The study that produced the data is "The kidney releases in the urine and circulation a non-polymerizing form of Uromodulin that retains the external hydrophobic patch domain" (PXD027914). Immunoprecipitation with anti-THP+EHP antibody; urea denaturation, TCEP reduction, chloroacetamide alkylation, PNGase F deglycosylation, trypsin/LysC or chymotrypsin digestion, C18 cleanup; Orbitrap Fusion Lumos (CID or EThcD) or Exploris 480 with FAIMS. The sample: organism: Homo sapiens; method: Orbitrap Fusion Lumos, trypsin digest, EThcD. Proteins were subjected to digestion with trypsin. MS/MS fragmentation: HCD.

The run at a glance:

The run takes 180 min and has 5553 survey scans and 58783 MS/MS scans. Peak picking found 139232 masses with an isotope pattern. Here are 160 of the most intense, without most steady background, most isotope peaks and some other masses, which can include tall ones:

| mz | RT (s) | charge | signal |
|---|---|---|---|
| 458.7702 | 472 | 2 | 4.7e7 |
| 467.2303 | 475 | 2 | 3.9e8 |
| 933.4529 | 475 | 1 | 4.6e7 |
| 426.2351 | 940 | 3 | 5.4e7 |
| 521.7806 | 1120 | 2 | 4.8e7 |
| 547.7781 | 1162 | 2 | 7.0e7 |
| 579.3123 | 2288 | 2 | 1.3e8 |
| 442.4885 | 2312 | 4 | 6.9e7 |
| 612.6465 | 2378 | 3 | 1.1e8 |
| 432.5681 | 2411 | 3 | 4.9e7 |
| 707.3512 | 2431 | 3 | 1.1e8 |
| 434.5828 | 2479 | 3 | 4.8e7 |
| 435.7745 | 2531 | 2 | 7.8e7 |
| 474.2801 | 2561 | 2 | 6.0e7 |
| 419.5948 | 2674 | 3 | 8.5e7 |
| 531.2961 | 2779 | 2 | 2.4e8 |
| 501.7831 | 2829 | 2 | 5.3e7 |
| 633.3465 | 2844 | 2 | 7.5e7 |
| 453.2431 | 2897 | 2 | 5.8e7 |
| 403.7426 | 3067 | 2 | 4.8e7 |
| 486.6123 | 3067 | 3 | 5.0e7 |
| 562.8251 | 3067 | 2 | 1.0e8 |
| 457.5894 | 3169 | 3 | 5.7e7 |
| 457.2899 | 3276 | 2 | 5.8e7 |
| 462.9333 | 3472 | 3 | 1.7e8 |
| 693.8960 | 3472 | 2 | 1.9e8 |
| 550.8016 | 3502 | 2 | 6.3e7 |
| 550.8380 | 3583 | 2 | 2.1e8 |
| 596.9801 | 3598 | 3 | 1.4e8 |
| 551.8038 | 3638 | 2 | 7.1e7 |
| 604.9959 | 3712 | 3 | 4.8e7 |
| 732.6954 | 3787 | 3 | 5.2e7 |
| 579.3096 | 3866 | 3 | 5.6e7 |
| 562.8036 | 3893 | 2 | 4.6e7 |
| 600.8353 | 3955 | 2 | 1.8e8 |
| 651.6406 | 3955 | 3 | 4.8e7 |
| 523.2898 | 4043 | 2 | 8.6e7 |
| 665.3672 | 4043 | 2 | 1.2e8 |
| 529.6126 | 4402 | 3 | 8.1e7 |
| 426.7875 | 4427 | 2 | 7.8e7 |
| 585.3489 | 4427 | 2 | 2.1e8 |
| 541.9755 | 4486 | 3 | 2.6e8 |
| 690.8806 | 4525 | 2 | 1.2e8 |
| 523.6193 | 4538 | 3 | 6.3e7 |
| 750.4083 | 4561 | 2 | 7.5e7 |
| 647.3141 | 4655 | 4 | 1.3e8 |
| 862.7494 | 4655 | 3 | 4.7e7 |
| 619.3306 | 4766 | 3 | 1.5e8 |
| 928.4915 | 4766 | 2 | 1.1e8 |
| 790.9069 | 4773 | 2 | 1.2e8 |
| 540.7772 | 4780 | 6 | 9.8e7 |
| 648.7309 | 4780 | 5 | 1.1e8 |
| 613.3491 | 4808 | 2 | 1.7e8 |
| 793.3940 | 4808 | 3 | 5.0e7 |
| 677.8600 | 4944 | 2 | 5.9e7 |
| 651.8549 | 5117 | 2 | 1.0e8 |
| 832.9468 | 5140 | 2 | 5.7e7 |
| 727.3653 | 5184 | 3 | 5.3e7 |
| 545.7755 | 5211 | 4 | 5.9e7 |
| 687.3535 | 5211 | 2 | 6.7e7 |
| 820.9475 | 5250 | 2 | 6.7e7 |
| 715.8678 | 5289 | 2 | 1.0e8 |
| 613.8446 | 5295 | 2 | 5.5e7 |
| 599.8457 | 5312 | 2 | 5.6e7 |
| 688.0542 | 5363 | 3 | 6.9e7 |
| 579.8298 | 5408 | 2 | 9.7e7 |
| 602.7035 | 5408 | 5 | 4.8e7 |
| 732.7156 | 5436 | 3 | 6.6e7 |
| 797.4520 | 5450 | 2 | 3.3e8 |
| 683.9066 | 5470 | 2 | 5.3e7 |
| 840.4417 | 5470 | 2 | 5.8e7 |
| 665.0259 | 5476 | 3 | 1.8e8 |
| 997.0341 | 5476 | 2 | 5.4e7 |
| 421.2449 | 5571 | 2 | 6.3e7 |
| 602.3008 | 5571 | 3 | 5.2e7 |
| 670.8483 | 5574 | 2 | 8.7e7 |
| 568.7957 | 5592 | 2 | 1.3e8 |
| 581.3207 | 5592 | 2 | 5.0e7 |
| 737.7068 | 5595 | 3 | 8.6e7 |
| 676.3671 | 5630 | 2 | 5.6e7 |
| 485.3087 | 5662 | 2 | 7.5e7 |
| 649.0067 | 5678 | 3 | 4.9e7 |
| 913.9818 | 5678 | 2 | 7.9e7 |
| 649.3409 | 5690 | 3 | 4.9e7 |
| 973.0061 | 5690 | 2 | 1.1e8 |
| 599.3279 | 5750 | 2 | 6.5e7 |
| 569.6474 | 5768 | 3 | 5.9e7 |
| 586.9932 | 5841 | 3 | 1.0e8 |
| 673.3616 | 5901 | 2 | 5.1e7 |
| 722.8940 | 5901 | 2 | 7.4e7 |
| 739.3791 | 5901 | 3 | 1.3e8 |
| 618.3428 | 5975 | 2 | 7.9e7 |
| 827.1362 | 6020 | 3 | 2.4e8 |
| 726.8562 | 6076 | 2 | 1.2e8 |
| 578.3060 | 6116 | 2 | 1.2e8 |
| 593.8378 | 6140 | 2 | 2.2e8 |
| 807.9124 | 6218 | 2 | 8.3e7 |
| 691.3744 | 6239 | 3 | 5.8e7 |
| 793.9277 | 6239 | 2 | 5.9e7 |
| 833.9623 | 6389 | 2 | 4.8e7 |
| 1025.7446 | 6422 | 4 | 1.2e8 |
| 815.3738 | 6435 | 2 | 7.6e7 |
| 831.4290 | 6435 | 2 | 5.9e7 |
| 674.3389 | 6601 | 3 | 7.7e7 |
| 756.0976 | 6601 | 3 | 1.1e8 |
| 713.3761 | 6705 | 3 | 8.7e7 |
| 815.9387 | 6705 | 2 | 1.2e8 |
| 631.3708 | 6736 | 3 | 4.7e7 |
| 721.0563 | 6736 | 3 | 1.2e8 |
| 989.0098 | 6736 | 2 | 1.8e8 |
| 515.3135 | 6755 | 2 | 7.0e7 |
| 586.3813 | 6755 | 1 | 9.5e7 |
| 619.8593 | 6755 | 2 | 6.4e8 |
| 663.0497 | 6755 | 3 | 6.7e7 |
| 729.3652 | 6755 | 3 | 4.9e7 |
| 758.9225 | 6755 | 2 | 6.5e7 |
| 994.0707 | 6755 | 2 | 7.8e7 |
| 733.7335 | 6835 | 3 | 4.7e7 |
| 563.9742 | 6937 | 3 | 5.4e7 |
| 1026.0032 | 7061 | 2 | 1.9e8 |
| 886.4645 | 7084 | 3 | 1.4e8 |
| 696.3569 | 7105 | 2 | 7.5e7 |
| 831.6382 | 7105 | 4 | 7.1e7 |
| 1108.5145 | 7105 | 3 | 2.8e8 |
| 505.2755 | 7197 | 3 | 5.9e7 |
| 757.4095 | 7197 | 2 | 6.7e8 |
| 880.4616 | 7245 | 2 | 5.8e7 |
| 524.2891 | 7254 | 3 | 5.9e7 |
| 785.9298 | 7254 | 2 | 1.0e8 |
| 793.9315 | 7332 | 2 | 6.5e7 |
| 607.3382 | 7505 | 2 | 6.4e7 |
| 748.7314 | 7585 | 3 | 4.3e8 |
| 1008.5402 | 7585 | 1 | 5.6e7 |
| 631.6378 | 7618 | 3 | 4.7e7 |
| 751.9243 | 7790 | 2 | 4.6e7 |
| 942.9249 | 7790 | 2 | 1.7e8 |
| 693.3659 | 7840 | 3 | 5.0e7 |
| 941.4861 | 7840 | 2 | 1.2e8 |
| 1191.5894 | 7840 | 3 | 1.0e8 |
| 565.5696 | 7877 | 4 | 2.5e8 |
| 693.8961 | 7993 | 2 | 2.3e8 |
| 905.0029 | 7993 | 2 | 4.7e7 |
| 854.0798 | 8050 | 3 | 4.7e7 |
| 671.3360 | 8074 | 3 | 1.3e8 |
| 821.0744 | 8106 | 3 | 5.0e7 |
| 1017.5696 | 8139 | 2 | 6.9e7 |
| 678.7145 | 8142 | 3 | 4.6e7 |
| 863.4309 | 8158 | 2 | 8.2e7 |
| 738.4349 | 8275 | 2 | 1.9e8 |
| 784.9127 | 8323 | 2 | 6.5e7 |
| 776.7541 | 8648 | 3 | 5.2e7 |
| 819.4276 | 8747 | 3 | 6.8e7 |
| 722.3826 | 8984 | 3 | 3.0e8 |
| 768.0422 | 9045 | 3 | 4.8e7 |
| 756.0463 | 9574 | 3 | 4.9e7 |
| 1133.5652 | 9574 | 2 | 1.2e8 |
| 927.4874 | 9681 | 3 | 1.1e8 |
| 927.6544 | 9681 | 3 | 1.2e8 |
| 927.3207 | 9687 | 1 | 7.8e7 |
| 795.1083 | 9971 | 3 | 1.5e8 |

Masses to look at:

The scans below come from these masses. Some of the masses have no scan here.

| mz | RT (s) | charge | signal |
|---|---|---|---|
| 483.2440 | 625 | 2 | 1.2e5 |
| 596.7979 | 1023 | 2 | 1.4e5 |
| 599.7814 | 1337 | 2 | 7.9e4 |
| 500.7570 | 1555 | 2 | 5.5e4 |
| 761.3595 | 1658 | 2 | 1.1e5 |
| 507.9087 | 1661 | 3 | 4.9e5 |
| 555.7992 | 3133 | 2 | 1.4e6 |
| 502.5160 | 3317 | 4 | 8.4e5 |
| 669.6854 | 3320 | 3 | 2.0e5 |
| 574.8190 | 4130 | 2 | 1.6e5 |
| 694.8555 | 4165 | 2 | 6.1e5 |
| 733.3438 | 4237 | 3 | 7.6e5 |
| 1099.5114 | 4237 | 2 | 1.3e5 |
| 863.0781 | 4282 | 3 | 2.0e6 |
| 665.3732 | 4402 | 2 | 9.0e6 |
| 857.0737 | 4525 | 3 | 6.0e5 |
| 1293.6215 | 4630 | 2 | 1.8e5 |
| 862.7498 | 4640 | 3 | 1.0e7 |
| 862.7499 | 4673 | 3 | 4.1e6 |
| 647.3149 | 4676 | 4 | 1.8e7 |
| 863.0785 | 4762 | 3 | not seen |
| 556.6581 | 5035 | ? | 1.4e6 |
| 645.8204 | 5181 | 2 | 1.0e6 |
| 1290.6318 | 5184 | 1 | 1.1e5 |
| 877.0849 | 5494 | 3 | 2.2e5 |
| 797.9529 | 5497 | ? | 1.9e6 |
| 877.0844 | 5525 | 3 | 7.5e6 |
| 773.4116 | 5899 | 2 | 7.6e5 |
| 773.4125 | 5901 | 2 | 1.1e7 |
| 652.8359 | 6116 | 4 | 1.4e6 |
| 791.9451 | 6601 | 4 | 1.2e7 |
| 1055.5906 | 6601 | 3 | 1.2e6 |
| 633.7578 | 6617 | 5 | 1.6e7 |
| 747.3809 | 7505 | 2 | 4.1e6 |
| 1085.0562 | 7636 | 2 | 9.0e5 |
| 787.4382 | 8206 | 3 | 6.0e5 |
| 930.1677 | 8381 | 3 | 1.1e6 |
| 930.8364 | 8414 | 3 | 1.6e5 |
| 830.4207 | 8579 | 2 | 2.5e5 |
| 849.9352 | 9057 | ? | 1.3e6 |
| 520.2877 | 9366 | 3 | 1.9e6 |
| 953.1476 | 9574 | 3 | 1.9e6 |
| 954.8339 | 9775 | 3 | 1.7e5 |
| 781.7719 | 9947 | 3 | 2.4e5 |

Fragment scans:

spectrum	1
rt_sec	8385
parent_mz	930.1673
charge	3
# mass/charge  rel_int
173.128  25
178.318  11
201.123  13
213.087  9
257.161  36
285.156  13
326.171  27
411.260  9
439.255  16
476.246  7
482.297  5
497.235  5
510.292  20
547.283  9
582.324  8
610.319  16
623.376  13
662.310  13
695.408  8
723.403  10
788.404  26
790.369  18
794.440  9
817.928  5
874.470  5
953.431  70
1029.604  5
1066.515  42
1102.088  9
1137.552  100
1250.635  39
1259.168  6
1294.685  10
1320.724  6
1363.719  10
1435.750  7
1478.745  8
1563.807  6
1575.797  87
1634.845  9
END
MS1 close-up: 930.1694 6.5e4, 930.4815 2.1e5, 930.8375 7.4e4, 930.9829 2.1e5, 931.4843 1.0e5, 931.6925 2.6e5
Putative peptide: TVASNLNDILLAQDYQDLTGQVIKR (confidence 0.90)
Fragment annotation: 173.128 a2 | 201.123 b2 | 817.928 y14^2 | 874.470 y15^2 | 1029.604 y9 | 1102.088 y19^2 | 1259.168 y22^2 | 1294.685 y23^2 | 1320.724 y11 | 1435.750 y12 | 1563.807 y13 | 1634.845 y14
Probable second peptide in the scan: GGGIPDLIAIYQDASGNAK, charge 2, m/z 930.48; its peaks: 285.156 b4 | 476.246 y5 | 497.235 b6 | 547.283 y6 | 610.319 b7 | 662.310 y7 | 723.403 b8 | 790.369 y8 | 794.440 b9 | 953.431 y9 | 1066.515 y10 | 1137.552 y11 | 1250.635 y12 | 1363.719 y13 | 1478.745 y14 | 1575.797 y15

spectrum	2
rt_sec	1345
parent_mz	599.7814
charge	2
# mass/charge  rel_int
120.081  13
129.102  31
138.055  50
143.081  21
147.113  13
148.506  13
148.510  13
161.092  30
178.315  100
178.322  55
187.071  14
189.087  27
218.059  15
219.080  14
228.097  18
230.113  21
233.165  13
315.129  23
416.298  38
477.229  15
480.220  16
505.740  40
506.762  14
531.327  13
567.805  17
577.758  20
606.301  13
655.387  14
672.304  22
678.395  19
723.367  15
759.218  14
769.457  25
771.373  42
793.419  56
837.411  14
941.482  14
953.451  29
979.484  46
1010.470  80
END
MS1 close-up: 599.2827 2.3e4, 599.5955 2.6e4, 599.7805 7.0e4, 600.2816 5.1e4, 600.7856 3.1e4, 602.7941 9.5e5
Putative peptide: STGC(cam)DFDLRK (confidence 0.50) or STGC(cam)DFDIRK (confidence 0.50)
Fragment annotation for the leading candidate: 120.081 imm(F) | 129.102 y1-H2O | 147.113 y1 | 161.092 a2 | 189.087 b2 | 228.097 b3-H2O | 416.298 y3 | 477.229 y7^2 | 505.740 y8^2 | 531.327 y4 | 678.395 y5 | 793.419 y6 | 953.451 y7 | 1010.470 y8

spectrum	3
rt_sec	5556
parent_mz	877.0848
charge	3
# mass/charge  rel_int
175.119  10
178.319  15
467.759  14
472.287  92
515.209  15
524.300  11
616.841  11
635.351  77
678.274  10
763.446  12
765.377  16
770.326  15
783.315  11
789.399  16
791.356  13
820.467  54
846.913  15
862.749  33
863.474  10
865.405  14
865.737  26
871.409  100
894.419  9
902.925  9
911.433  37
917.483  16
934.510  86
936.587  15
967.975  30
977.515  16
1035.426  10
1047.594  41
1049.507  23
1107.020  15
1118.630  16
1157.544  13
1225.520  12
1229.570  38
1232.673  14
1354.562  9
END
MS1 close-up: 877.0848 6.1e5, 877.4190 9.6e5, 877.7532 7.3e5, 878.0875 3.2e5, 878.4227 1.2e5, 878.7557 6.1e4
Putative peptide: (carb)-KGSTDYIEDSEENALNGKYPLSR (confidence 0.90)
Fragment annotation: 175.119 y1 | 467.759 y8^2 | 472.287 y4 | 515.209 b5-NH3 | 524.300 y9^2 | 616.841 y11^2 | 635.351 y5 | 678.274 b6-NH3 | 763.446 y6 | 783.315 b14-NH3^2 | 789.399 y14^2 | 791.356 b7-NH3 | 820.467 y7 | 846.913 y15^2 | 871.409 p-NH3^3 | 902.925 y16-NH3^2 | 911.433 y16^2 | 917.483 y8-NH3 | 934.510 y8 | 967.975 y17^2 | 1035.426 b9-NH3 | 1047.594 y9 | 1049.507 y18^2 | 1107.020 y19^2 | 1118.630 y10 | 1157.544 y20^2 | 1229.570 y22^2 | 1232.673 y11

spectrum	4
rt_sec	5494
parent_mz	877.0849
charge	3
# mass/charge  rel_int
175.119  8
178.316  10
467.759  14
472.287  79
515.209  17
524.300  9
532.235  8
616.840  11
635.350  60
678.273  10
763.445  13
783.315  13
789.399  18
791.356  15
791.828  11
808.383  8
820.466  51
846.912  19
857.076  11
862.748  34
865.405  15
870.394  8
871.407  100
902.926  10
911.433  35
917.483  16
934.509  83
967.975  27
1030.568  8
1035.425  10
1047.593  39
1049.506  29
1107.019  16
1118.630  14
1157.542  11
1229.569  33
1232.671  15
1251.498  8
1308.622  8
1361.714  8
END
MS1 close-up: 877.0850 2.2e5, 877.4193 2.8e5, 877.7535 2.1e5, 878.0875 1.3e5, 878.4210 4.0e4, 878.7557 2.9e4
The same precursor as scan 3. The peaks in common include scan 3's y14^2, y15^2, y16^2, y17^2, y18^2, y19^2, y20^2 and y22^2.
Putative peptide: (carb)-KGSTDYIEDSEENALNGKYPLSR (confidence 0.90)
Fragment annotation: 175.119 y1 | 467.759 y8^2 | 472.287 y4 | 515.209 b5-NH3 | 524.300 y9^2 | 532.235 b5 | 616.840 y11^2 | 635.350 y5 | 678.273 b6-NH3 | 763.445 y6 | 783.315 b14-NH3^2 | 789.399 y14^2 | 791.356 b7-NH3 | 791.828 b14^2 | 808.383 b7 | 820.466 y7 | 846.912 y15^2 | 871.407 p-NH3^3 | 902.926 y16-NH3^2 | 911.433 y16^2 | 917.483 y8-NH3 | 934.509 y8 | 967.975 y17^2 | 1030.568 y9-NH3 | 1035.425 b9-NH3 | 1047.593 y9 | 1049.506 y18^2 | 1107.019 y19^2 | 1118.630 y10 | 1157.542 y20^2 | 1229.569 y22^2 | 1232.671 y11 | 1251.498 b11-NH3 | 1361.714 y12

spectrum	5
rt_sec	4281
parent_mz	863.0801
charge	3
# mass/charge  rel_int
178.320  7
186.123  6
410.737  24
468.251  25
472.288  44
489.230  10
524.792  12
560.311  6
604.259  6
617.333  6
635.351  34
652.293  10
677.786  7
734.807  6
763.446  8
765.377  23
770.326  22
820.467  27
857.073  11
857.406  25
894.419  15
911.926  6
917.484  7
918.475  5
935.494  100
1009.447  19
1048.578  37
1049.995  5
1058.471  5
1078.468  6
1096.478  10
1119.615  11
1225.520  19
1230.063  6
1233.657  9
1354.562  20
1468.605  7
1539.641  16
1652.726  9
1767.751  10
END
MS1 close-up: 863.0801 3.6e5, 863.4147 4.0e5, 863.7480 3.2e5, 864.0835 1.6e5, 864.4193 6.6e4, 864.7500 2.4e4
Against scan 3, the neutral mass is about 42.01 Da lighter. Recurring here: scan 3's y4, y5, y6 and y7.
Putative peptide: KGSTDYIEDSEENALN(deam)GKYPLSR (confidence 0.99)
Fragment annotation: 186.123 b2 | 410.737 y7^2 | 468.251 y8^2 | 472.288 y4 | 489.230 b5 | 524.792 y9^2 | 560.311 y10^2 | 604.259 b11-H2O^2 | 617.333 y11^2 | 635.351 y5 | 652.293 b6 | 677.786 b12^2 | 734.807 b13^2 | 763.446 y6 | 765.377 b7 | 770.326 b14^2 | 820.467 y7 | 857.073 p-H2O^3 | 857.406 p-NH3^3 | 894.419 b8 | 911.926 y16^2 | 917.484 y8-H2O | 918.475 y8-NH3 | 935.494 y8 | 1009.447 b9 | 1048.578 y9 | 1049.995 y18^2 | 1058.471 b19^2 | 1078.468 b10-H2O | 1096.478 b10 | 1119.615 y10 | 1225.520 b11 | 1230.063 y22^2 | 1233.657 y11 | 1354.562 b12 | 1468.605 b13 | 1539.641 b14 | 1652.726 b15 | 1767.751 b16

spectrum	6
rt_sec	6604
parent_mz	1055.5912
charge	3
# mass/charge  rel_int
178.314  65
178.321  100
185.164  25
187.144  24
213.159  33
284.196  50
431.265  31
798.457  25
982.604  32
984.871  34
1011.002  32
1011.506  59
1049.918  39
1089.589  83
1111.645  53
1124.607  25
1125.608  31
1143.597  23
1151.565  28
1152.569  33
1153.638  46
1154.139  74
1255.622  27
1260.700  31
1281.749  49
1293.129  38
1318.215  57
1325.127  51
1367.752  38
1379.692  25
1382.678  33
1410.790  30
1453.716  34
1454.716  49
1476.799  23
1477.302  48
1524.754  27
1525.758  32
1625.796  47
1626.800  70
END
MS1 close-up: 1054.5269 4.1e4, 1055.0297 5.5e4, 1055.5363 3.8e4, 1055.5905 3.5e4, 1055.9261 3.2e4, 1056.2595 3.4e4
Putative peptide: VLAFVDTIKPEQIDGKEGIEIITRPGTPK (confidence 0.90)
Fragment annotation: 185.164 a2 | 213.159 b2 | 284.196 b3 | 431.265 b4 | 798.457 y15^2 | 982.604 y9 | 984.871 y27^3 | 1049.918 p-NH3^3 | 1089.589 y20^2 | 1111.645 y10 | 1153.638 y21^2 | 1154.139 y21^2+i | 1260.700 y23^2 | 1281.749 y12 | 1318.215 y24^2 | 1367.752 y25^2 | 1410.790 y13 | 1476.799 y27^2 | 1477.302 y27^2+i

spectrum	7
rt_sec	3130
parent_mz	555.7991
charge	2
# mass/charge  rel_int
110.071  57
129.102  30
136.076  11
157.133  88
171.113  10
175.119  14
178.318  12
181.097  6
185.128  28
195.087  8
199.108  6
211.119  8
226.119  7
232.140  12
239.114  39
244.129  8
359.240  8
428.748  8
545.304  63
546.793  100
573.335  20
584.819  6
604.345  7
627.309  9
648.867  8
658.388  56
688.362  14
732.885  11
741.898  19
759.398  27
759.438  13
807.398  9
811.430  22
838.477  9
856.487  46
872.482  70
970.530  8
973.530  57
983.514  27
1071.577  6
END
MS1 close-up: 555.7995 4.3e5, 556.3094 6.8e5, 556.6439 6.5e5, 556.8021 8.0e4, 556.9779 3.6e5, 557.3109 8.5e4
Putative peptide: HTLADVIEGR (confidence 0.99)
Fragment annotation: 110.071 imm(H) | 157.133 LA-CO internal | 175.119 y1 | 185.128 LA internal | 211.119 a2 | 232.140 y2 | 239.114 b2 | 546.793 p-H2O^2 | 573.335 y5 | 688.362 y6 | 759.398 y7 | 872.482 y8 | 973.530 y9

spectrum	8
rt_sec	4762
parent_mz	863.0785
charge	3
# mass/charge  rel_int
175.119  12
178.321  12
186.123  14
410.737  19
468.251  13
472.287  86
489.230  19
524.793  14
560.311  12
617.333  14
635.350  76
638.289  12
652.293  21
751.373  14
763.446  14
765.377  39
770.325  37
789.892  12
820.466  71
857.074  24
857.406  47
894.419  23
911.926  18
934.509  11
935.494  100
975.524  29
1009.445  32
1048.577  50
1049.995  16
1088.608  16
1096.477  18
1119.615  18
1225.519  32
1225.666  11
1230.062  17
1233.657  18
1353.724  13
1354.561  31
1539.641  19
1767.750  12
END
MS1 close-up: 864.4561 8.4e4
The same precursor as scan 5, but 8 min later. Recurring here: scan 5's y9^2, y10, y10^2, y11, y11^2, y16^2, y18^2 and y22^2.
Putative peptide: KGSTDYIEDSEENALN(deam)GKYPLSR (confidence 0.99)
Fragment annotation: 175.119 y1 | 186.123 b2 | 410.737 y7^2 | 468.251 y8^2 | 472.287 y4 | 489.230 b5 | 524.793 y9^2 | 560.311 y10^2 | 617.333 y11^2 | 635.350 y5 | 652.293 b6 | 763.446 y6 | 765.377 b7 | 770.325 b14^2 | 789.892 y14^2 | 820.466 y7 | 857.074 p-H2O^3 | 857.406 p-NH3^3 | 894.419 b8 | 911.926 y16^2 | 935.494 y8 | 1009.445 b9 | 1048.577 y9 | 1049.995 y18^2 | 1096.477 b10 | 1119.615 y10 | 1225.519 b11 | 1230.062 y22^2 | 1233.657 y11 | 1354.561 b12 | 1539.641 b14 | 1767.750 b16

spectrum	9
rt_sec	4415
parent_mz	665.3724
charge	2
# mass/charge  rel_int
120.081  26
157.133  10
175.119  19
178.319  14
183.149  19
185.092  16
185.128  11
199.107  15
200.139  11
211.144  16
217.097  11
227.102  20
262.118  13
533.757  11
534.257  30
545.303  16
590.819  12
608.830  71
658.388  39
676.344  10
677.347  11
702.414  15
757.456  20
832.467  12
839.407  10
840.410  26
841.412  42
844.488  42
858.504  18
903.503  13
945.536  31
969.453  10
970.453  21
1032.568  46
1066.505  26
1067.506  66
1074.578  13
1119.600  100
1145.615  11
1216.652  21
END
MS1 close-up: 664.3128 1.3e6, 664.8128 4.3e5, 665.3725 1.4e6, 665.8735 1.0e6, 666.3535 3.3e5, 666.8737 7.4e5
Putative peptide: LPSSTSVLQLER (confidence 0.99)
Fragment annotation: 175.119 y1 | 183.149 a2 | 185.092 PS internal | 211.144 b2 | 545.303 y4 | 608.830 y11^2 | 658.388 y5 | 757.456 y6 | 844.488 y7 | 945.536 y8 | 1032.568 y9 | 1119.600 y10 | 1216.652 y11

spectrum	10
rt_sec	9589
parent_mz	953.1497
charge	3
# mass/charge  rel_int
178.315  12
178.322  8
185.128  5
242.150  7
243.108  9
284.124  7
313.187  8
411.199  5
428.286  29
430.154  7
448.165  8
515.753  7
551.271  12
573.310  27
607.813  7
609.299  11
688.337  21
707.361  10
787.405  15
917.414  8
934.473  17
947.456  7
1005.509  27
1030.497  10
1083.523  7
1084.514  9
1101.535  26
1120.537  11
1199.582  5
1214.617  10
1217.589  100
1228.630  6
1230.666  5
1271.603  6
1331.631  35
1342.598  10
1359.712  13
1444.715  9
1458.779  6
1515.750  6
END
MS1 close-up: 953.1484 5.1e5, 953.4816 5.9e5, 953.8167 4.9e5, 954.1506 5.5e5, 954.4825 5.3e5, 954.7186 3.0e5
Putative peptide: NGGSIQQTMLAIQALNPDAFVDGNINR (confidence 0.99)
Fragment annotation: 185.128 LA internal | 242.150 IQ internal | 284.124 PDA internal | 313.187 AIQ internal | 411.199 b5-H2O | 573.310 y5 | 609.299 y11^2 | 688.337 y6 | 787.405 y7 | 917.414 b9 | 934.473 y8 | 1005.509 y9 | 1030.497 b10 | 1083.523 b11-H2O | 1084.514 b11-NH3 | 1101.535 b11 | 1120.537 y10 | 1199.582 y11-H2O | 1214.617 b12 | 1217.589 y11 | 1331.631 y12 | 1444.715 y13 | 1515.750 y14
Probable second peptide in the scan: C(cam)TWVEQEFDGLIPALK, charge 2, m/z 953.47; its peaks: 428.286 y4 | 448.165 b3 | 1230.666 y11 | 1359.712 y12 | 1458.779 y13

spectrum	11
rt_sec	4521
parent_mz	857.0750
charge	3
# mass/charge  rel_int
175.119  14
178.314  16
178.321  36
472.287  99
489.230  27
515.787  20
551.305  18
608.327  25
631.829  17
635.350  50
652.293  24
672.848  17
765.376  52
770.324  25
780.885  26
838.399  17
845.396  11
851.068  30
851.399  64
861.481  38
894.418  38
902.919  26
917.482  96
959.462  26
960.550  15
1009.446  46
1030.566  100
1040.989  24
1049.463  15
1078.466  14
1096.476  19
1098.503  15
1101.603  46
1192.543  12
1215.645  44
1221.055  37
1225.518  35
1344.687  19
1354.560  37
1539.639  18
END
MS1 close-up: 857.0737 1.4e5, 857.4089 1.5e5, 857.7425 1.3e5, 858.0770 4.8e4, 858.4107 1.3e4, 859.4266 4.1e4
Against scan 8, the neutral mass is about 18.01 Da lighter. Shared peaks include scan 8's b10, b11, b12, b14, b14^2, y1, y4 and y5. Moved by the same mass, divided by the ion's charge: scan 8's y8 to 917.482, y9 to 1030.566, y9^2 to 515.787, y10 to 1101.603, y10^2 to 551.305.
Putative peptide: KGSTDYIEDSEENALN(-nh3)GKYPLSR (confidence 0.75)
Fragment annotation: 175.119 y1 | 472.287 y4 | 489.230 b5 | 515.787 y9^2 | 551.305 y10^2 | 608.327 y11^2 | 635.350 y5 | 652.293 b6 | 672.848 y12^2 | 765.376 b7 | 770.324 b14^2 | 780.885 y14^2 | 838.399 y15^2 | 851.068 p-H2O^3 | 851.399 p-NH3^3 | 894.418 b8 | 902.919 y16^2 | 917.482 y8 | 959.462 y17^2 | 1009.446 b9 | 1030.566 y9 | 1040.989 y18^2 | 1049.463 b19^2 | 1078.466 b10-H2O | 1096.476 b10 | 1098.503 y19^2 | 1101.603 y10 | 1192.543 y21^2 | 1215.645 y11 | 1221.055 y22^2 | 1225.518 b11 | 1344.687 y12 | 1354.560 b12 | 1539.639 b14

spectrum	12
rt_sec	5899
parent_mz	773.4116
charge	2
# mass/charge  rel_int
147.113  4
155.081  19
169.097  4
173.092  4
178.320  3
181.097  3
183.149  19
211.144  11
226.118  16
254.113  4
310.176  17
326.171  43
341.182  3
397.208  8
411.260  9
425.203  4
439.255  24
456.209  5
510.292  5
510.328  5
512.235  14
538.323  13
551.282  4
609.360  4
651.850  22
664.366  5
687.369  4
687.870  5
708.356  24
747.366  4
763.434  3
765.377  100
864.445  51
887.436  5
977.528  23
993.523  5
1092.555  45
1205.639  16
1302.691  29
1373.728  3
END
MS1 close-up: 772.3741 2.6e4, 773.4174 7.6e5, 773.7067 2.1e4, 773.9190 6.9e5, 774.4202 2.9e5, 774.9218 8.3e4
Putative peptide: ATAPLDLVGPVSDYK (confidence 0.99)
Fragment annotation: 147.113 y1 | 155.081 b2-H2O | 169.097 AP internal | 173.092 b2 | 183.149 PL-CO internal | 211.144 PL internal | 226.118 b3-H2O | 310.176 y2 | 326.171 PLD internal | 341.182 b4 | 397.208 APLD internal | 425.203 y3 | 439.255 PLDL internal | 512.235 y4 | 538.323 PLDLV internal | 551.282 b6-H2O | 651.850 y12^2 | 664.366 b7-H2O | 687.369 y13^2 | 687.870 y13^2+i | 708.356 y6 | 747.366 y7-H2O | 763.434 b8-H2O | 765.377 y7 | 864.445 y8 | 977.528 y9 | 1092.555 y10 | 1205.639 y11 | 1302.691 y12 | 1373.728 y13

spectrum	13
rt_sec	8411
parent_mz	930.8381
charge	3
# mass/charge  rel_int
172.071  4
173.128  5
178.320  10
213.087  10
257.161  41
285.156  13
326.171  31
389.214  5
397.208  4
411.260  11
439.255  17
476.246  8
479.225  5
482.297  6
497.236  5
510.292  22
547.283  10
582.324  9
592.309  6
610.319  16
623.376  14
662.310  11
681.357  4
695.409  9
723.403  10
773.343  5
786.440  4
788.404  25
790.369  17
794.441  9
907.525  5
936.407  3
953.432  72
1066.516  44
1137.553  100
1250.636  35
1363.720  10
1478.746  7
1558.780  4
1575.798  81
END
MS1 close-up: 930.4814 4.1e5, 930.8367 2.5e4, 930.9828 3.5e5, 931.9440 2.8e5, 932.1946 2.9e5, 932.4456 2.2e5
Putative peptide: unidentified

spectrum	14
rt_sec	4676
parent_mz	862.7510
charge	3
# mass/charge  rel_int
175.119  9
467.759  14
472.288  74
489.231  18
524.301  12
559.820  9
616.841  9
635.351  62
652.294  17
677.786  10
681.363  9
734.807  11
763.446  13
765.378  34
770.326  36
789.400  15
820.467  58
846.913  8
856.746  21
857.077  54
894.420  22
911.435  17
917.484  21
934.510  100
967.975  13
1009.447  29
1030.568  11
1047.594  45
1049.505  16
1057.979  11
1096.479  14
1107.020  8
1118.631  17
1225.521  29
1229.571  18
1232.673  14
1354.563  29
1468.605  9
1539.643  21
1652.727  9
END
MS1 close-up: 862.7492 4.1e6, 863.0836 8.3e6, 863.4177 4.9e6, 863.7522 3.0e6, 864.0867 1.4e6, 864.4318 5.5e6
Relative to scan 8, the neutral mass is about 0.98 Da lighter. Recurring here: scan 8's b12, b14, b14^2, y1, y4, y5, y6 and y7. Shifted by that mass, divided by the ion's charge: scan 8's y8 to 934.510, y8^2 to 467.759, y9 to 1047.594, y9^2 to 524.301, y10 to 1118.631.
Putative peptide: KGSTDYIEDSEENALNGKYPLSR (confidence 0.99)
Fragment annotation: 175.119 y1 | 467.759 y8^2 | 472.288 y4 | 489.231 b5 | 524.301 y9^2 | 559.820 y10^2 | 616.841 y11^2 | 635.351 y5 | 652.294 b6 | 677.786 b12^2 | 681.363 y12^2 | 734.807 b13^2 | 763.446 y6 | 765.378 b7 | 770.326 b14^2 | 789.400 y14^2 | 820.467 y7 | 846.913 y15^2 | 856.746 p-H2O^3 | 857.077 p-NH3^3 | 894.420 b8 | 911.435 y16^2 | 917.484 y8-NH3 | 934.510 y8 | 967.975 y17^2 | 1009.447 b9 | 1030.568 y9-NH3 | 1047.594 y9 | 1049.505 y18^2 | 1057.979 b19^2 | 1096.479 b10 | 1107.020 y19^2 | 1118.631 y10 | 1225.521 b11 | 1229.571 y22^2 | 1232.673 y11 | 1354.563 b12 | 1468.605 b13 | 1539.643 b14 | 1652.727 b15

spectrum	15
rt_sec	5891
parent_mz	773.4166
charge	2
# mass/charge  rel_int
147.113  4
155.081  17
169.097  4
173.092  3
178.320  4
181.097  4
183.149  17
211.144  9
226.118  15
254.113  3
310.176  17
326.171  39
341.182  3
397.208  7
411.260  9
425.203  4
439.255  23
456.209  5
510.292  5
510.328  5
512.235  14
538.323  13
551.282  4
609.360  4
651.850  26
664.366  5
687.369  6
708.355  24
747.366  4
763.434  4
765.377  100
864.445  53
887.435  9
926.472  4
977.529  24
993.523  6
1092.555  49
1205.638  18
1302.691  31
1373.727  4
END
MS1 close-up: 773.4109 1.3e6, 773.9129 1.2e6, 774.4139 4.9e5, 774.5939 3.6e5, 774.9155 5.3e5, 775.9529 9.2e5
Same precursor as scan 12 and at about the same time. Recurring here: scan 12's y8, y9, y10, y11, y12, y12^2, y13 and y13^2.
Putative peptide: ATAPLDLVGPVSDYK (confidence 0.90)
Fragment annotation: 147.113 y1 | 155.081 b2-H2O | 169.097 AP internal | 173.092 b2 | 183.149 PL-CO internal | 211.144 PL internal | 226.118 b3-H2O | 310.176 y2 | 326.171 PLD internal | 341.182 b4 | 397.208 APLD internal | 425.203 y3 | 439.255 PLDL internal | 512.235 y4 | 538.323 PLDLV internal | 551.282 b6-H2O | 651.850 y12^2 | 664.366 b7-H2O | 687.369 y13^2 | 708.355 y6 | 747.366 y7-H2O | 763.434 b8-H2O | 765.377 y7 | 864.445 y8 | 977.529 y9 | 1092.555 y10 | 1205.638 y11 | 1302.691 y12 | 1373.727 y13

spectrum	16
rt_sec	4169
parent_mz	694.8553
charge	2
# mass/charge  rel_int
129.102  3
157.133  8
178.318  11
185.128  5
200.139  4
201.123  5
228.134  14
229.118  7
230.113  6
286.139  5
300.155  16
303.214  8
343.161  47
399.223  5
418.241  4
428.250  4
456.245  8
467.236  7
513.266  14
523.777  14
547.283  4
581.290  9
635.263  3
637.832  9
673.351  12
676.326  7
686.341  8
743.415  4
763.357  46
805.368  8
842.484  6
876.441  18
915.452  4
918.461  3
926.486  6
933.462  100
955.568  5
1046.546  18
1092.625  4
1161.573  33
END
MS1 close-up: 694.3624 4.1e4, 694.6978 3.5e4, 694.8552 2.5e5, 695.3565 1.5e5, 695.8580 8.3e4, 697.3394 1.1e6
Putative peptide: (carb)-AIDIGISEEDRK (confidence 0.90)
Fragment annotation: 129.102 y1-H2O | 200.139 a2 | 201.123 IS internal | 228.134 b2 | 229.118 ID internal | 286.139 DIG internal | 303.214 y2 | 343.161 b3 | 399.223 IDIG internal | 418.241 y3 | 428.250 a4 | 456.245 b4 | 467.236 y8^2 | 513.266 b5 | 523.777 y9^2 | 547.283 y4 | 581.290 y10^2 | 637.832 y11^2 | 676.326 y5 | 686.341 p-NH3^2 | 763.357 y6 | 876.441 y7 | 915.452 y8-H2O | 933.462 y8 | 1046.546 y9 | 1161.573 y10

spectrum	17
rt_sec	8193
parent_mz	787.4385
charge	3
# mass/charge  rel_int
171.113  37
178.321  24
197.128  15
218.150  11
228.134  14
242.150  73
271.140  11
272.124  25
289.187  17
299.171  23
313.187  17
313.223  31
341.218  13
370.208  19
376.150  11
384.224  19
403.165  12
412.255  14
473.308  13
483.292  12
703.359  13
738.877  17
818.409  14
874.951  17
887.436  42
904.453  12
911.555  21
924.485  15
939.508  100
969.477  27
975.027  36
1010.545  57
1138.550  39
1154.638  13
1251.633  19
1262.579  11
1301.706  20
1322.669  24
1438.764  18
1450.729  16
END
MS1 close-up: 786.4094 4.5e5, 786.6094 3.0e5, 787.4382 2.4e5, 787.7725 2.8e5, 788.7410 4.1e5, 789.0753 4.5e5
Putative peptide: LGAVAAPTAGLHFDQPLLDAIAAK (confidence 0.99)
Fragment annotation: 171.113 b2 | 218.150 y2 | 228.134 GAV internal | 242.150 b3 | 289.187 y3 | 299.171 GAVA internal | 313.187 AVAA internal | 313.223 a4 | 341.218 b4 | 412.255 b5 | 473.308 y5 | 483.292 b6 | 911.555 y9 | 939.508 y18^2 | 975.027 y19^2 | 1010.545 y20^2 | 1154.638 y11 | 1301.706 y12 | 1438.764 y13
Probable second peptide in the scan: AAEMIVLNAGAALYAADHAYSLK, charge 3, m/z 788.41; its peaks: 272.124 b3 | 403.165 b4 | 904.453 y8 | 1138.550 y10 | 1251.633 y11 | 1322.669 y12 | 1450.729 y14

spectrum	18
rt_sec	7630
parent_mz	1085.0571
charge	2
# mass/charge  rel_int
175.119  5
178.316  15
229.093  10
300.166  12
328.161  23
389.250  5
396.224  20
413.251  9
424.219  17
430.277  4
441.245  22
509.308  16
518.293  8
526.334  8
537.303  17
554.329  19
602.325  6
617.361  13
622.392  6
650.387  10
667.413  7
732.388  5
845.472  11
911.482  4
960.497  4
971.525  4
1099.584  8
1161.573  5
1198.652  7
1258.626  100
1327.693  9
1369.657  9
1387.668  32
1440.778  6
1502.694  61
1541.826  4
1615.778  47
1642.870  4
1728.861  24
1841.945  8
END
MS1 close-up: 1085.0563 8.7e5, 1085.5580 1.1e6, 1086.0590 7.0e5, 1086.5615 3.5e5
Putative peptide: GGNVLLLDEPSNDLDVETLR (confidence 0.99)
Fragment annotation: 175.119 y1 | 229.093 b3 | 300.166 a4 | 328.161 b4 | 389.250 y3 | 413.251 a5 | 424.219 b5-NH3 | 441.245 b5 | 518.293 y4 | 526.334 a6 | 537.303 b6-NH3 | 554.329 b6 | 617.361 y5 | 650.387 b7-NH3 | 667.413 b7 | 732.388 y6 | 845.472 y7 | 911.482 b9 | 960.497 y8 | 1161.573 y10 | 1258.626 y11 | 1369.657 y12-H2O | 1387.668 y12 | 1502.694 y13 | 1615.778 y14 | 1728.861 y15 | 1841.945 y16

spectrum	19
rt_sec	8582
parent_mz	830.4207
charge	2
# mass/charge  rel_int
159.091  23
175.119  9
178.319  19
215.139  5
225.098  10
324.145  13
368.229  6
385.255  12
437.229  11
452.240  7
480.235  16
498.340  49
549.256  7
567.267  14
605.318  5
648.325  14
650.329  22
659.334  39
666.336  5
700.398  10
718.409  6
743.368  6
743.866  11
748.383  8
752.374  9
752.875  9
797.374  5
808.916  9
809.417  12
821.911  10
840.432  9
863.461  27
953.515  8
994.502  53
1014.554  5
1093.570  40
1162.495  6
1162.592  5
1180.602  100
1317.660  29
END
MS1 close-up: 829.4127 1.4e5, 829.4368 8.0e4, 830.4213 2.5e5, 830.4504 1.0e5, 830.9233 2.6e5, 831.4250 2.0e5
Putative peptide: (carb)-LWHSVMYSDLPIR (confidence 0.45) or (carb)-LWHSVMYSDLPLR (confidence 0.45)
Fragment annotation for the leading candidate: 159.091 imm(W) | 175.119 y1 | 225.098 HS internal | 324.145 WH internal | 368.229 y3-NH3 | 385.255 y3 | 452.240 a3 | 480.235 b3 | 498.340 y4 | 549.256 b4-H2O | 567.267 b4 | 648.325 b5-H2O | 650.329 y11-H2O^2 | 659.334 y11^2 | 666.336 b5 | 700.398 y6 | 743.368 b12^2 | 743.866 y12-NH3^2 | 752.374 y12^2 | 752.875 y12^2+i | 797.374 b6 | 821.911 p-NH3^2 | 863.461 y7 | 994.502 y8 | 1093.570 y9 | 1162.495 b9 | 1162.592 y10-H2O | 1180.602 y10 | 1317.660 y11

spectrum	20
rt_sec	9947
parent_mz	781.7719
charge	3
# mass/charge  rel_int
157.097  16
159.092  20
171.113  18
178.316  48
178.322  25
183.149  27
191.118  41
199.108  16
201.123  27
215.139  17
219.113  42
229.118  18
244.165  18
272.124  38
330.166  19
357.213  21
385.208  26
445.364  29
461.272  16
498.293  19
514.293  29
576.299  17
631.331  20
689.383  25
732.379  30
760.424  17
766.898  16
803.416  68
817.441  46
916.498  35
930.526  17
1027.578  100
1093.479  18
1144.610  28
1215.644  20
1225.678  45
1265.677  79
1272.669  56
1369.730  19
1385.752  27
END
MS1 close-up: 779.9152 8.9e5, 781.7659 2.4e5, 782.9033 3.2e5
Putative peptide: GVDILYVLTGSPTPIQLDNLSK (confidence 0.90)
Fragment annotation: 157.097 b2 | 272.124 b3 | 357.213 a4 | 385.208 b4 | 461.272 y4 | 498.293 b5 | 514.293 y9^2 | 576.299 y5 | 689.383 y6 | 760.424 b7 | 817.441 y7 | 930.526 y8 | 1027.578 y9 | 1225.678 y11 | 1369.730 y13

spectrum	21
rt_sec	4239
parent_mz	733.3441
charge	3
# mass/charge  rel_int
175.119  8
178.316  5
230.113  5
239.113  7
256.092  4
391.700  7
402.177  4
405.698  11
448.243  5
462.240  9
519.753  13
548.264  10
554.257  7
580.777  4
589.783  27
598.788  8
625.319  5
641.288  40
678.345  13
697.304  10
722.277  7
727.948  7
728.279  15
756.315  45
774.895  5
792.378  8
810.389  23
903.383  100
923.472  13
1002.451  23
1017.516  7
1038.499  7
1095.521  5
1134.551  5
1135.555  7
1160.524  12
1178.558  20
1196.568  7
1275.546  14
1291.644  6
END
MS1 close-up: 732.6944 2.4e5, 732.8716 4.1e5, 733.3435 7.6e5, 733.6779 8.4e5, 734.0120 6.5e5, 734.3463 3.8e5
Putative peptide: THYHGTLIDGTVFDSSYER (confidence 0.99)
Fragment annotation: 175.119 y1 | 239.113 b2 | 402.177 b3 | 405.698 b7^2 | 462.240 b8^2 | 519.753 b9^2 | 548.264 b10^2 | 554.257 y4 | 589.783 b11-H2O^2 | 598.788 b11^2 | 641.288 y5 | 697.304 b6 | 756.315 y6 | 792.378 b7-H2O | 810.389 b7 | 903.383 y7 | 923.472 b8 | 1002.451 y8 | 1038.499 b9 | 1095.521 b10 | 1160.524 y10 | 1178.558 b11-H2O | 1196.568 b11 | 1275.546 y11

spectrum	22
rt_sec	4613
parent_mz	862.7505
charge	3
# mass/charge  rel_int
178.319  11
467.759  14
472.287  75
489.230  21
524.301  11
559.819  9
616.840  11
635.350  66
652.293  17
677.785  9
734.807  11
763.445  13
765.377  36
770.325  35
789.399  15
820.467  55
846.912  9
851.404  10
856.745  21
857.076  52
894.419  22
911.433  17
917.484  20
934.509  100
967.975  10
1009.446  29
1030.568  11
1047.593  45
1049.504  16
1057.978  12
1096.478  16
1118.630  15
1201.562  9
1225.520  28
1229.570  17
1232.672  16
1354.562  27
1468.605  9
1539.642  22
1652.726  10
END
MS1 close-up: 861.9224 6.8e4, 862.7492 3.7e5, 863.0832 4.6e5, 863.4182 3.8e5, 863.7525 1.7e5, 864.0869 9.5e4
The same precursor as scan 14. The peaks in common include that scan's y11, y11^2, y14^2, y15^2, y16^2, y17^2, y18^2 and y22^2.
Putative peptide: KGSTDYIEDSEENALNGKYPLSR (confidence 0.99)
Fragment annotation: 467.759 y8^2 | 472.287 y4 | 489.230 b5 | 524.301 y9^2 | 559.819 y10^2 | 616.840 y11^2 | 635.350 y5 | 652.293 b6 | 677.785 b12^2 | 734.807 b13^2 | 763.445 y6 | 765.377 b7 | 770.325 b14^2 | 789.399 y14^2 | 820.467 y7 | 846.912 y15^2 | 856.745 p-H2O^3 | 857.076 p-NH3^3 | 894.419 b8 | 911.433 y16^2 | 917.484 y8-NH3 | 934.509 y8 | 967.975 y17^2 | 1009.446 b9 | 1030.568 y9-NH3 | 1047.593 y9 | 1049.504 y18^2 | 1057.978 b19^2 | 1096.478 b10 | 1118.630 y10 | 1225.520 b11 | 1229.570 y22^2 | 1232.672 y11 | 1354.562 b12 | 1468.605 b13 | 1539.642 b14 | 1652.726 b15

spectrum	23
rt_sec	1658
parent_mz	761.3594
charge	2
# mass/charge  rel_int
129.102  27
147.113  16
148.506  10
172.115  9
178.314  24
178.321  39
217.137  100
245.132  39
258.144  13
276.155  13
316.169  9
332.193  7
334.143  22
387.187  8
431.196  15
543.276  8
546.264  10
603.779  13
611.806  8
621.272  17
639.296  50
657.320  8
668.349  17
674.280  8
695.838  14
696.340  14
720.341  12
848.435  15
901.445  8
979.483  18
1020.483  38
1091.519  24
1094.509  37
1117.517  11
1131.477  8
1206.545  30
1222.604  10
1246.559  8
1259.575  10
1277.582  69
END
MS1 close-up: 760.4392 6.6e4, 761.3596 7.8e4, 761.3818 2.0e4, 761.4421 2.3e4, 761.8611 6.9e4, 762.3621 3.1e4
Putative peptide: MIADAGDKVTDEEK (confidence 0.95)
Fragment annotation: 129.102 y1-H2O | 147.113 y1 | 217.137 a2 | 245.132 b2 | 258.144 y2-H2O | 276.155 y2 | 316.169 b3 | 387.187 y3-H2O | 431.196 b4 | 546.264 y10^2 | 603.779 y11^2 | 621.272 y5 | 639.296 y12^2 | 674.280 b7 | 695.838 y13^2 | 696.340 y13^2+i | 720.341 y6 | 848.435 y7 | 901.445 b9 | 1020.483 y9 | 1091.519 y10 | 1117.517 b11 | 1206.545 y11 | 1246.559 b12 | 1259.575 y12-H2O | 1277.582 y12

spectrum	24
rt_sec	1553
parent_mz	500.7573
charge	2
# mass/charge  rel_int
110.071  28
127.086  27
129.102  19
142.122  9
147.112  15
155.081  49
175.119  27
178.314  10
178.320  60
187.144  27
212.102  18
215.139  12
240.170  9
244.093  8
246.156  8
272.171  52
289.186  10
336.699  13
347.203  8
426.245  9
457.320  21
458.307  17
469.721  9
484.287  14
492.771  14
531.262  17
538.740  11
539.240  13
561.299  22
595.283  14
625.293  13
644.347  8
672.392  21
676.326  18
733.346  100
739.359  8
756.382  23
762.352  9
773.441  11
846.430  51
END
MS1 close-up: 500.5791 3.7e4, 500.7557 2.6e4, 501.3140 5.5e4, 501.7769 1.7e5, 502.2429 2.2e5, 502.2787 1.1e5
Putative peptide: GPLGDSVEAR (confidence 0.98)
Fragment annotation: 127.086 a2 | 155.081 b2 | 175.119 y1 | 240.170 a3 | 246.156 y2 | 561.299 y5 | 676.326 y6 | 733.346 y7 | 846.430 y8

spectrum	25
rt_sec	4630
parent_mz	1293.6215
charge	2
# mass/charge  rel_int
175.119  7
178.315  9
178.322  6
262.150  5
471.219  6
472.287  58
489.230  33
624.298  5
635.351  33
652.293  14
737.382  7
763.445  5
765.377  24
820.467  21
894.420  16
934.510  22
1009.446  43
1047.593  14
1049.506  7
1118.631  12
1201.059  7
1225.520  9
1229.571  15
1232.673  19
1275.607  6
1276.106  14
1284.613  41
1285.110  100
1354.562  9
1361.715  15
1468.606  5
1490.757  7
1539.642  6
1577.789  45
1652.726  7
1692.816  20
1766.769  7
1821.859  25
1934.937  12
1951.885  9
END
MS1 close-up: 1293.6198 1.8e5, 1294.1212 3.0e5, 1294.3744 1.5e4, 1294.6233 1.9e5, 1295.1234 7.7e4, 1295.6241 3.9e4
The same neutral mass as scan 22, in a different charge state and at about the same time. Recurring here: scan 22's y6, y7, y8, y9, y10, y11, y18^2 and y22^2.
Putative peptide: KGSTDYIEDSEENALNGKYPLSR (confidence 0.99)
Fragment annotation: 175.119 y1 | 262.150 y2 | 471.219 b5-H2O | 472.287 y4 | 489.230 b5 | 624.298 a6 | 635.351 y5 | 652.293 b6 | 737.382 a7 | 763.445 y6 | 765.377 b7 | 820.467 y7 | 894.420 b8 | 934.510 y8 | 1009.446 b9 | 1047.593 y9 | 1049.506 y18^2 | 1118.631 y10 | 1201.059 y21^2 | 1225.520 b11 | 1229.571 y22^2 | 1232.673 y11 | 1284.613 p-H2O^2 | 1285.110 p-NH3^2 | 1354.562 b12 | 1361.715 y12 | 1468.606 b13 | 1490.757 y13 | 1539.642 b14 | 1577.789 y14 | 1652.726 b15 | 1692.816 y15 | 1766.769 b16 | 1821.859 y16 | 1934.937 y17 | 1951.885 b18

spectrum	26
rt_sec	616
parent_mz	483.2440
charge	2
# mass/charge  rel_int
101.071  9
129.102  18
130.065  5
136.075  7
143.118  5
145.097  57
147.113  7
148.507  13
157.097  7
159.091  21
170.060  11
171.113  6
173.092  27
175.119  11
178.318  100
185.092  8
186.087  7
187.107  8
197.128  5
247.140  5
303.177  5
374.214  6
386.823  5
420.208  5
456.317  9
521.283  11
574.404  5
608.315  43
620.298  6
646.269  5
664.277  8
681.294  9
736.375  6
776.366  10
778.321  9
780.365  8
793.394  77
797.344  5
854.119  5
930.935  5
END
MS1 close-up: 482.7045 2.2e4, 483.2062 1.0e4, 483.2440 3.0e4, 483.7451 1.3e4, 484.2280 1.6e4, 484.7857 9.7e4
Putative peptide: TAGQSFAQR (confidence 0.99)
Fragment annotation: 101.071 imm(Q) | 145.097 a2 | 173.092 b2 | 175.119 y1 | 186.087 GQ internal | 303.177 y2 | 374.214 y3 | 521.283 y4 | 608.315 y5 | 736.375 y6 | 776.366 y7-NH3 | 793.394 y7

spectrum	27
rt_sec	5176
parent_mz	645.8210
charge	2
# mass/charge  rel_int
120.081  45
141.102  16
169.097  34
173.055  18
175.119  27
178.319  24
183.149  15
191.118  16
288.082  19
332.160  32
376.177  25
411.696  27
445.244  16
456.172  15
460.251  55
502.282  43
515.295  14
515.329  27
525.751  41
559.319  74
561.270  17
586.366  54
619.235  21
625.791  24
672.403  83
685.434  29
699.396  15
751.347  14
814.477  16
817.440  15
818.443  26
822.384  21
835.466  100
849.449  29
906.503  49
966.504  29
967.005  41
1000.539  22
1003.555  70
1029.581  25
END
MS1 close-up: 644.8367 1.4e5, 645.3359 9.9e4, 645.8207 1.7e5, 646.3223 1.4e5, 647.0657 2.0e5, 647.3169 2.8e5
Putative peptide: DGDPAYIVGLDR (confidence 0.99)
Fragment annotation: 141.102 PA-CO internal | 169.097 PA internal | 173.055 b2 | 175.119 y1 | 288.082 b3 | 332.160 PAY internal | 445.244 y8-NH3^2 | 456.172 b5 | 460.251 y4 | 502.282 y9^2 | 559.319 y5 | 619.235 b6 | 672.403 y6 | 818.443 y7-NH3 | 835.466 y7 | 906.503 y8 | 1003.555 y9

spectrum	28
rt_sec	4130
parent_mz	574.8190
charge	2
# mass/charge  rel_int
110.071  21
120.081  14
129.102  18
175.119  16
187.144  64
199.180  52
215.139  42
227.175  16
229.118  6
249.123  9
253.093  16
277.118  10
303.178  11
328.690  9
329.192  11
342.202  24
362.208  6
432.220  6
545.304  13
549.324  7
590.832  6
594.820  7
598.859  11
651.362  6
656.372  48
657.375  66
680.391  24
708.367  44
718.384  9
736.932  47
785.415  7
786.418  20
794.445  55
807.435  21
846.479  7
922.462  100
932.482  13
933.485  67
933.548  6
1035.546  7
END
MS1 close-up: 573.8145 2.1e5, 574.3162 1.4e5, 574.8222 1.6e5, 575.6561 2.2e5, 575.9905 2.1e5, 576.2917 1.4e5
Putative peptide: LIDVYIEQR (confidence 0.75) or LIDVYLEQR (confidence 0.25)
Fragment annotation for the leading candidate: 175.119 y1 | 199.180 a2 | 227.175 b2 | 303.178 y2 | 342.202 b3 | 432.220 y3 | 545.304 y4 | 708.367 y5 | 807.435 y6 | 922.462 y7 | 1035.546 y8
Probable second peptide in the scan: TLFEPGEVVR, charge 2, m/z 573.81; its peaks: 215.139 b2 | 362.208 b3 | 656.372 y6 | 785.415 y7 | 932.482 y8

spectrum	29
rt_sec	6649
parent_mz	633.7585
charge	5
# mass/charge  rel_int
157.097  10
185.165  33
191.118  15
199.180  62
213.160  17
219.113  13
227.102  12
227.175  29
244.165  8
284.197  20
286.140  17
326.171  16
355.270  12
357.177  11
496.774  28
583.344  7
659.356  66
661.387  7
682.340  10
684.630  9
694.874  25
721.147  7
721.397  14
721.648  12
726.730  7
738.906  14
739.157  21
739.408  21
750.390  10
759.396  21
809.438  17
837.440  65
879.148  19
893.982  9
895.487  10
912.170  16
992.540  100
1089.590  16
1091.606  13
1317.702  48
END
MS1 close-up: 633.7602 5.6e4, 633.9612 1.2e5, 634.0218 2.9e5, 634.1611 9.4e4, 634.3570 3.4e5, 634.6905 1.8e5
The same neutral mass as scan 6, at another charge. Recurring here: scan 6's b2, b3 and y20^2.
Putative peptide: VLAFVDTIKPEQIDGKEGIEIITRPGTPK (confidence 0.60)
Fragment annotation: 185.165 a2 | 213.160 b2 | 244.165 y2 | 284.197 b3 | 726.730 y20^3 | 739.408 y7-NH3 | 879.148 y24^3 | 912.170 y25^3 | 1089.590 y20^2

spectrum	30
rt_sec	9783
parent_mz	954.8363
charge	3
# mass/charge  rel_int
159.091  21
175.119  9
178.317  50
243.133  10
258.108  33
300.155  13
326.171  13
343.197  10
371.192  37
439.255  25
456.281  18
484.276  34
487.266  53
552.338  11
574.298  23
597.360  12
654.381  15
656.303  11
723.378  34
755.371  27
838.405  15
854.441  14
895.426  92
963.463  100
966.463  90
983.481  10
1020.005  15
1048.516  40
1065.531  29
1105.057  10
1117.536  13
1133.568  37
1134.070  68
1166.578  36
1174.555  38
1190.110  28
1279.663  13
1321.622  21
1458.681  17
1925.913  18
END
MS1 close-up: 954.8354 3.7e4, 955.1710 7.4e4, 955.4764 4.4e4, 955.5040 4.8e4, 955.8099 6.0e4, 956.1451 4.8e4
Putative peptide: AGELLLGLGIPLEQHFGPMSEVSPGWK (confidence 0.99)
Fragment annotation: 159.091 imm(W) | 243.133 EL internal | 258.108 b3 | 300.155 GEL internal | 343.197 a4 | 371.192 b4 | 456.281 a5 | 484.276 b5 | 487.266 y4 | 574.298 y5 | 597.360 b6 | 654.381 b7 | 963.463 y17^2 | 1020.005 y18^2 | 1048.516 y19^2 | 1105.057 y20^2 | 1117.536 y10 | 1133.568 y21^2 | 1134.070 y21^2+i | 1174.555 y11 | 1190.110 y22^2 | 1321.622 y12 | 1458.681 y13 | 1925.913 y17
Probable second peptide in the scan: VDWPSAVVEGGSSGSGLLTVAGDGSYQLR, charge 3, m/z 955.48; its peaks: 175.119 y1 | 656.303 b6 | 723.378 y6 | 755.371 b7 | 838.405 y7 | 854.441 b8 | 895.426 y8 | 966.463 y9 | 983.481 b9 | 1065.531 y10 | 1166.578 y11 | 1279.663 y12

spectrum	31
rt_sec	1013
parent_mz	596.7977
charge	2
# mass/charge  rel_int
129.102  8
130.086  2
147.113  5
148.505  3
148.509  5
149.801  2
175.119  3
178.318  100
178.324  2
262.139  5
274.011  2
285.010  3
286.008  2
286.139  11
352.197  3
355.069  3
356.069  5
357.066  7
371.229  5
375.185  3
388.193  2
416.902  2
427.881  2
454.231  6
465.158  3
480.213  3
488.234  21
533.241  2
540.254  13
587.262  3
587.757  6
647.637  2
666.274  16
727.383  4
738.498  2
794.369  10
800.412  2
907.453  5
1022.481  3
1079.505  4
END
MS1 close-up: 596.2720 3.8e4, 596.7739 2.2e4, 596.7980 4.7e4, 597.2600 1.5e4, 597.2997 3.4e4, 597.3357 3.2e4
Putative peptide: IGDIKGESMDK (confidence 0.99)
Fragment annotation: 129.102 y1-H2O | 130.086 y1-NH3 | 147.113 y1 | 262.139 y2 | 286.139 b3 | 454.231 y8^2 | 480.213 y4 | 540.254 y10^2 | 666.274 y6 | 794.369 y7 | 800.412 b8 | 907.453 y8 | 1022.481 y9 | 1079.505 y10

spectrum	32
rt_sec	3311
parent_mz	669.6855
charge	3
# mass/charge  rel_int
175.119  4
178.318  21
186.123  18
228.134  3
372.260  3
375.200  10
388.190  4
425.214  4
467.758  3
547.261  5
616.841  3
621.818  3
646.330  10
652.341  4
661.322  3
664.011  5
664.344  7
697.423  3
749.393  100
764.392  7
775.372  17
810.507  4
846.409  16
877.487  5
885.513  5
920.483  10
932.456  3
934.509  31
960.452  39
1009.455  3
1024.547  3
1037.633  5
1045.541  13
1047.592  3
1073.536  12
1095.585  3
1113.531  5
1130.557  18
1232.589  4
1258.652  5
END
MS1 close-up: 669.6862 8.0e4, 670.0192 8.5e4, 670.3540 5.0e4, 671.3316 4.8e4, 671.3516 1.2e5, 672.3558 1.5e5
Putative peptide: REFNVEANIGKPQVSYR (confidence 0.99)
Fragment annotation: 175.119 y1 | 186.123 GK internal | 228.134 NI internal | 375.200 y6^2 | 388.190 b6^2 | 425.214 y3 | 467.758 y8^2 | 547.261 b4 | 616.841 y11^2 | 646.330 b5 | 652.341 y5 | 664.011 p-NH3^3 | 664.344 p-NH3^3+i | 749.393 y6 | 775.372 b6 | 846.409 b7 | 877.487 y7 | 932.456 a8 | 934.509 y8 | 960.452 b8 | 1045.541 a9 | 1047.592 y9 | 1073.536 b9 | 1113.531 b10-NH3 | 1130.557 b10 | 1258.652 b11

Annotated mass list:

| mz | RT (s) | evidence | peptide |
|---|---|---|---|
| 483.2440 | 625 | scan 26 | TAGQSFAQR |
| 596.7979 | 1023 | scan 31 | IGDIKGESMDK |
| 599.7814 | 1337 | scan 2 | STGC(cam)DFDLRK (I or L uncertain) |
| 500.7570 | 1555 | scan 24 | GPLGDSVEAR |
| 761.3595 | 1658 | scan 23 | MIADAGDKVTDEEK |
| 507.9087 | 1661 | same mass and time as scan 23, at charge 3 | MIADAGDKVTDEEK |
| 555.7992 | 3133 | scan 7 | HTLADVIEGR |
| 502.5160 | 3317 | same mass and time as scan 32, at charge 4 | REFNVEANIGKPQVSYR |
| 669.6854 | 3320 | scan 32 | REFNVEANIGKPQVSYR |
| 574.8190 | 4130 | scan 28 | LIDVYIEQR (I or L uncertain) |
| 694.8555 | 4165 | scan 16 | (carb)-AIDIGISEEDRK |
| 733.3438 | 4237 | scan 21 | THYHGTLIDGTVFDSSYER |
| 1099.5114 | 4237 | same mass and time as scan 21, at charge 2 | THYHGTLIDGTVFDSSYER |
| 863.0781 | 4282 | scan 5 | KGSTDYIEDSEENALN(deam)GKYPLSR |
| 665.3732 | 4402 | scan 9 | LPSSTSVLQLER |
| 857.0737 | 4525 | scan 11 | KGSTDYIEDSEENALN(-nh3)GKYPLSR (uncertain) |
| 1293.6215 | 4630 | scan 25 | KGSTDYIEDSEENALNGKYPLSR |
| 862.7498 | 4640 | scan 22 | KGSTDYIEDSEENALNGKYPLSR |
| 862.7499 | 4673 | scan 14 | KGSTDYIEDSEENALNGKYPLSR |
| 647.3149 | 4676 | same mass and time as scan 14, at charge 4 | KGSTDYIEDSEENALNGKYPLSR |
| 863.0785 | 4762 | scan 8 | KGSTDYIEDSEENALN(deam)GKYPLSR |
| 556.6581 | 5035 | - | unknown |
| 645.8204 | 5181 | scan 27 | DGDPAYIVGLDR |
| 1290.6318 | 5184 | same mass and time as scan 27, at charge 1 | DGDPAYIVGLDR |
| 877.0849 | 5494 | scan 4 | (carb)-KGSTDYIEDSEENALNGKYPLSR |
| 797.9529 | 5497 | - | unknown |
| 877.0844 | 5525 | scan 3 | (carb)-KGSTDYIEDSEENALNGKYPLSR |
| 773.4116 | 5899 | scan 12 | ATAPLDLVGPVSDYK |
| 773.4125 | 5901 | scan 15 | ATAPLDLVGPVSDYK |
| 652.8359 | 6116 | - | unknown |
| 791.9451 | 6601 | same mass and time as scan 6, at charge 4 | VLAFVDTIKPEQIDGKEGIEIITRPGTPK |
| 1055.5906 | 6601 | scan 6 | VLAFVDTIKPEQIDGKEGIEIITRPGTPK |
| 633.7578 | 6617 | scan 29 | VLAFVDTIKPEQIDGKEGIEIITRPGTPK (uncertain) |
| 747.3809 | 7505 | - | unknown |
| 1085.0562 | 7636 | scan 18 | GGNVLLLDEPSNDLDVETLR |
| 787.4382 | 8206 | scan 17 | LGAVAAPTAGLHFDQPLLDAIAAK |
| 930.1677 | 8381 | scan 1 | TVASNLNDILLAQDYQDLTGQVIKR |
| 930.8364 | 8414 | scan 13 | unknown |
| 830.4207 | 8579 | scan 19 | (carb)-LWHSVMYSDLPIR (I or L uncertain) |
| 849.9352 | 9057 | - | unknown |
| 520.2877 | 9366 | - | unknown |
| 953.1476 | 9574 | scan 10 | NGGSIQQTMLAIQALNPDAFVDGNINR |
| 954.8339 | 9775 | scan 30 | AGELLLGLGIPLEQHFGPMSEVSPGWK |
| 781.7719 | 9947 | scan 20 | GVDILYVLTGSPTPIQLDNLSK |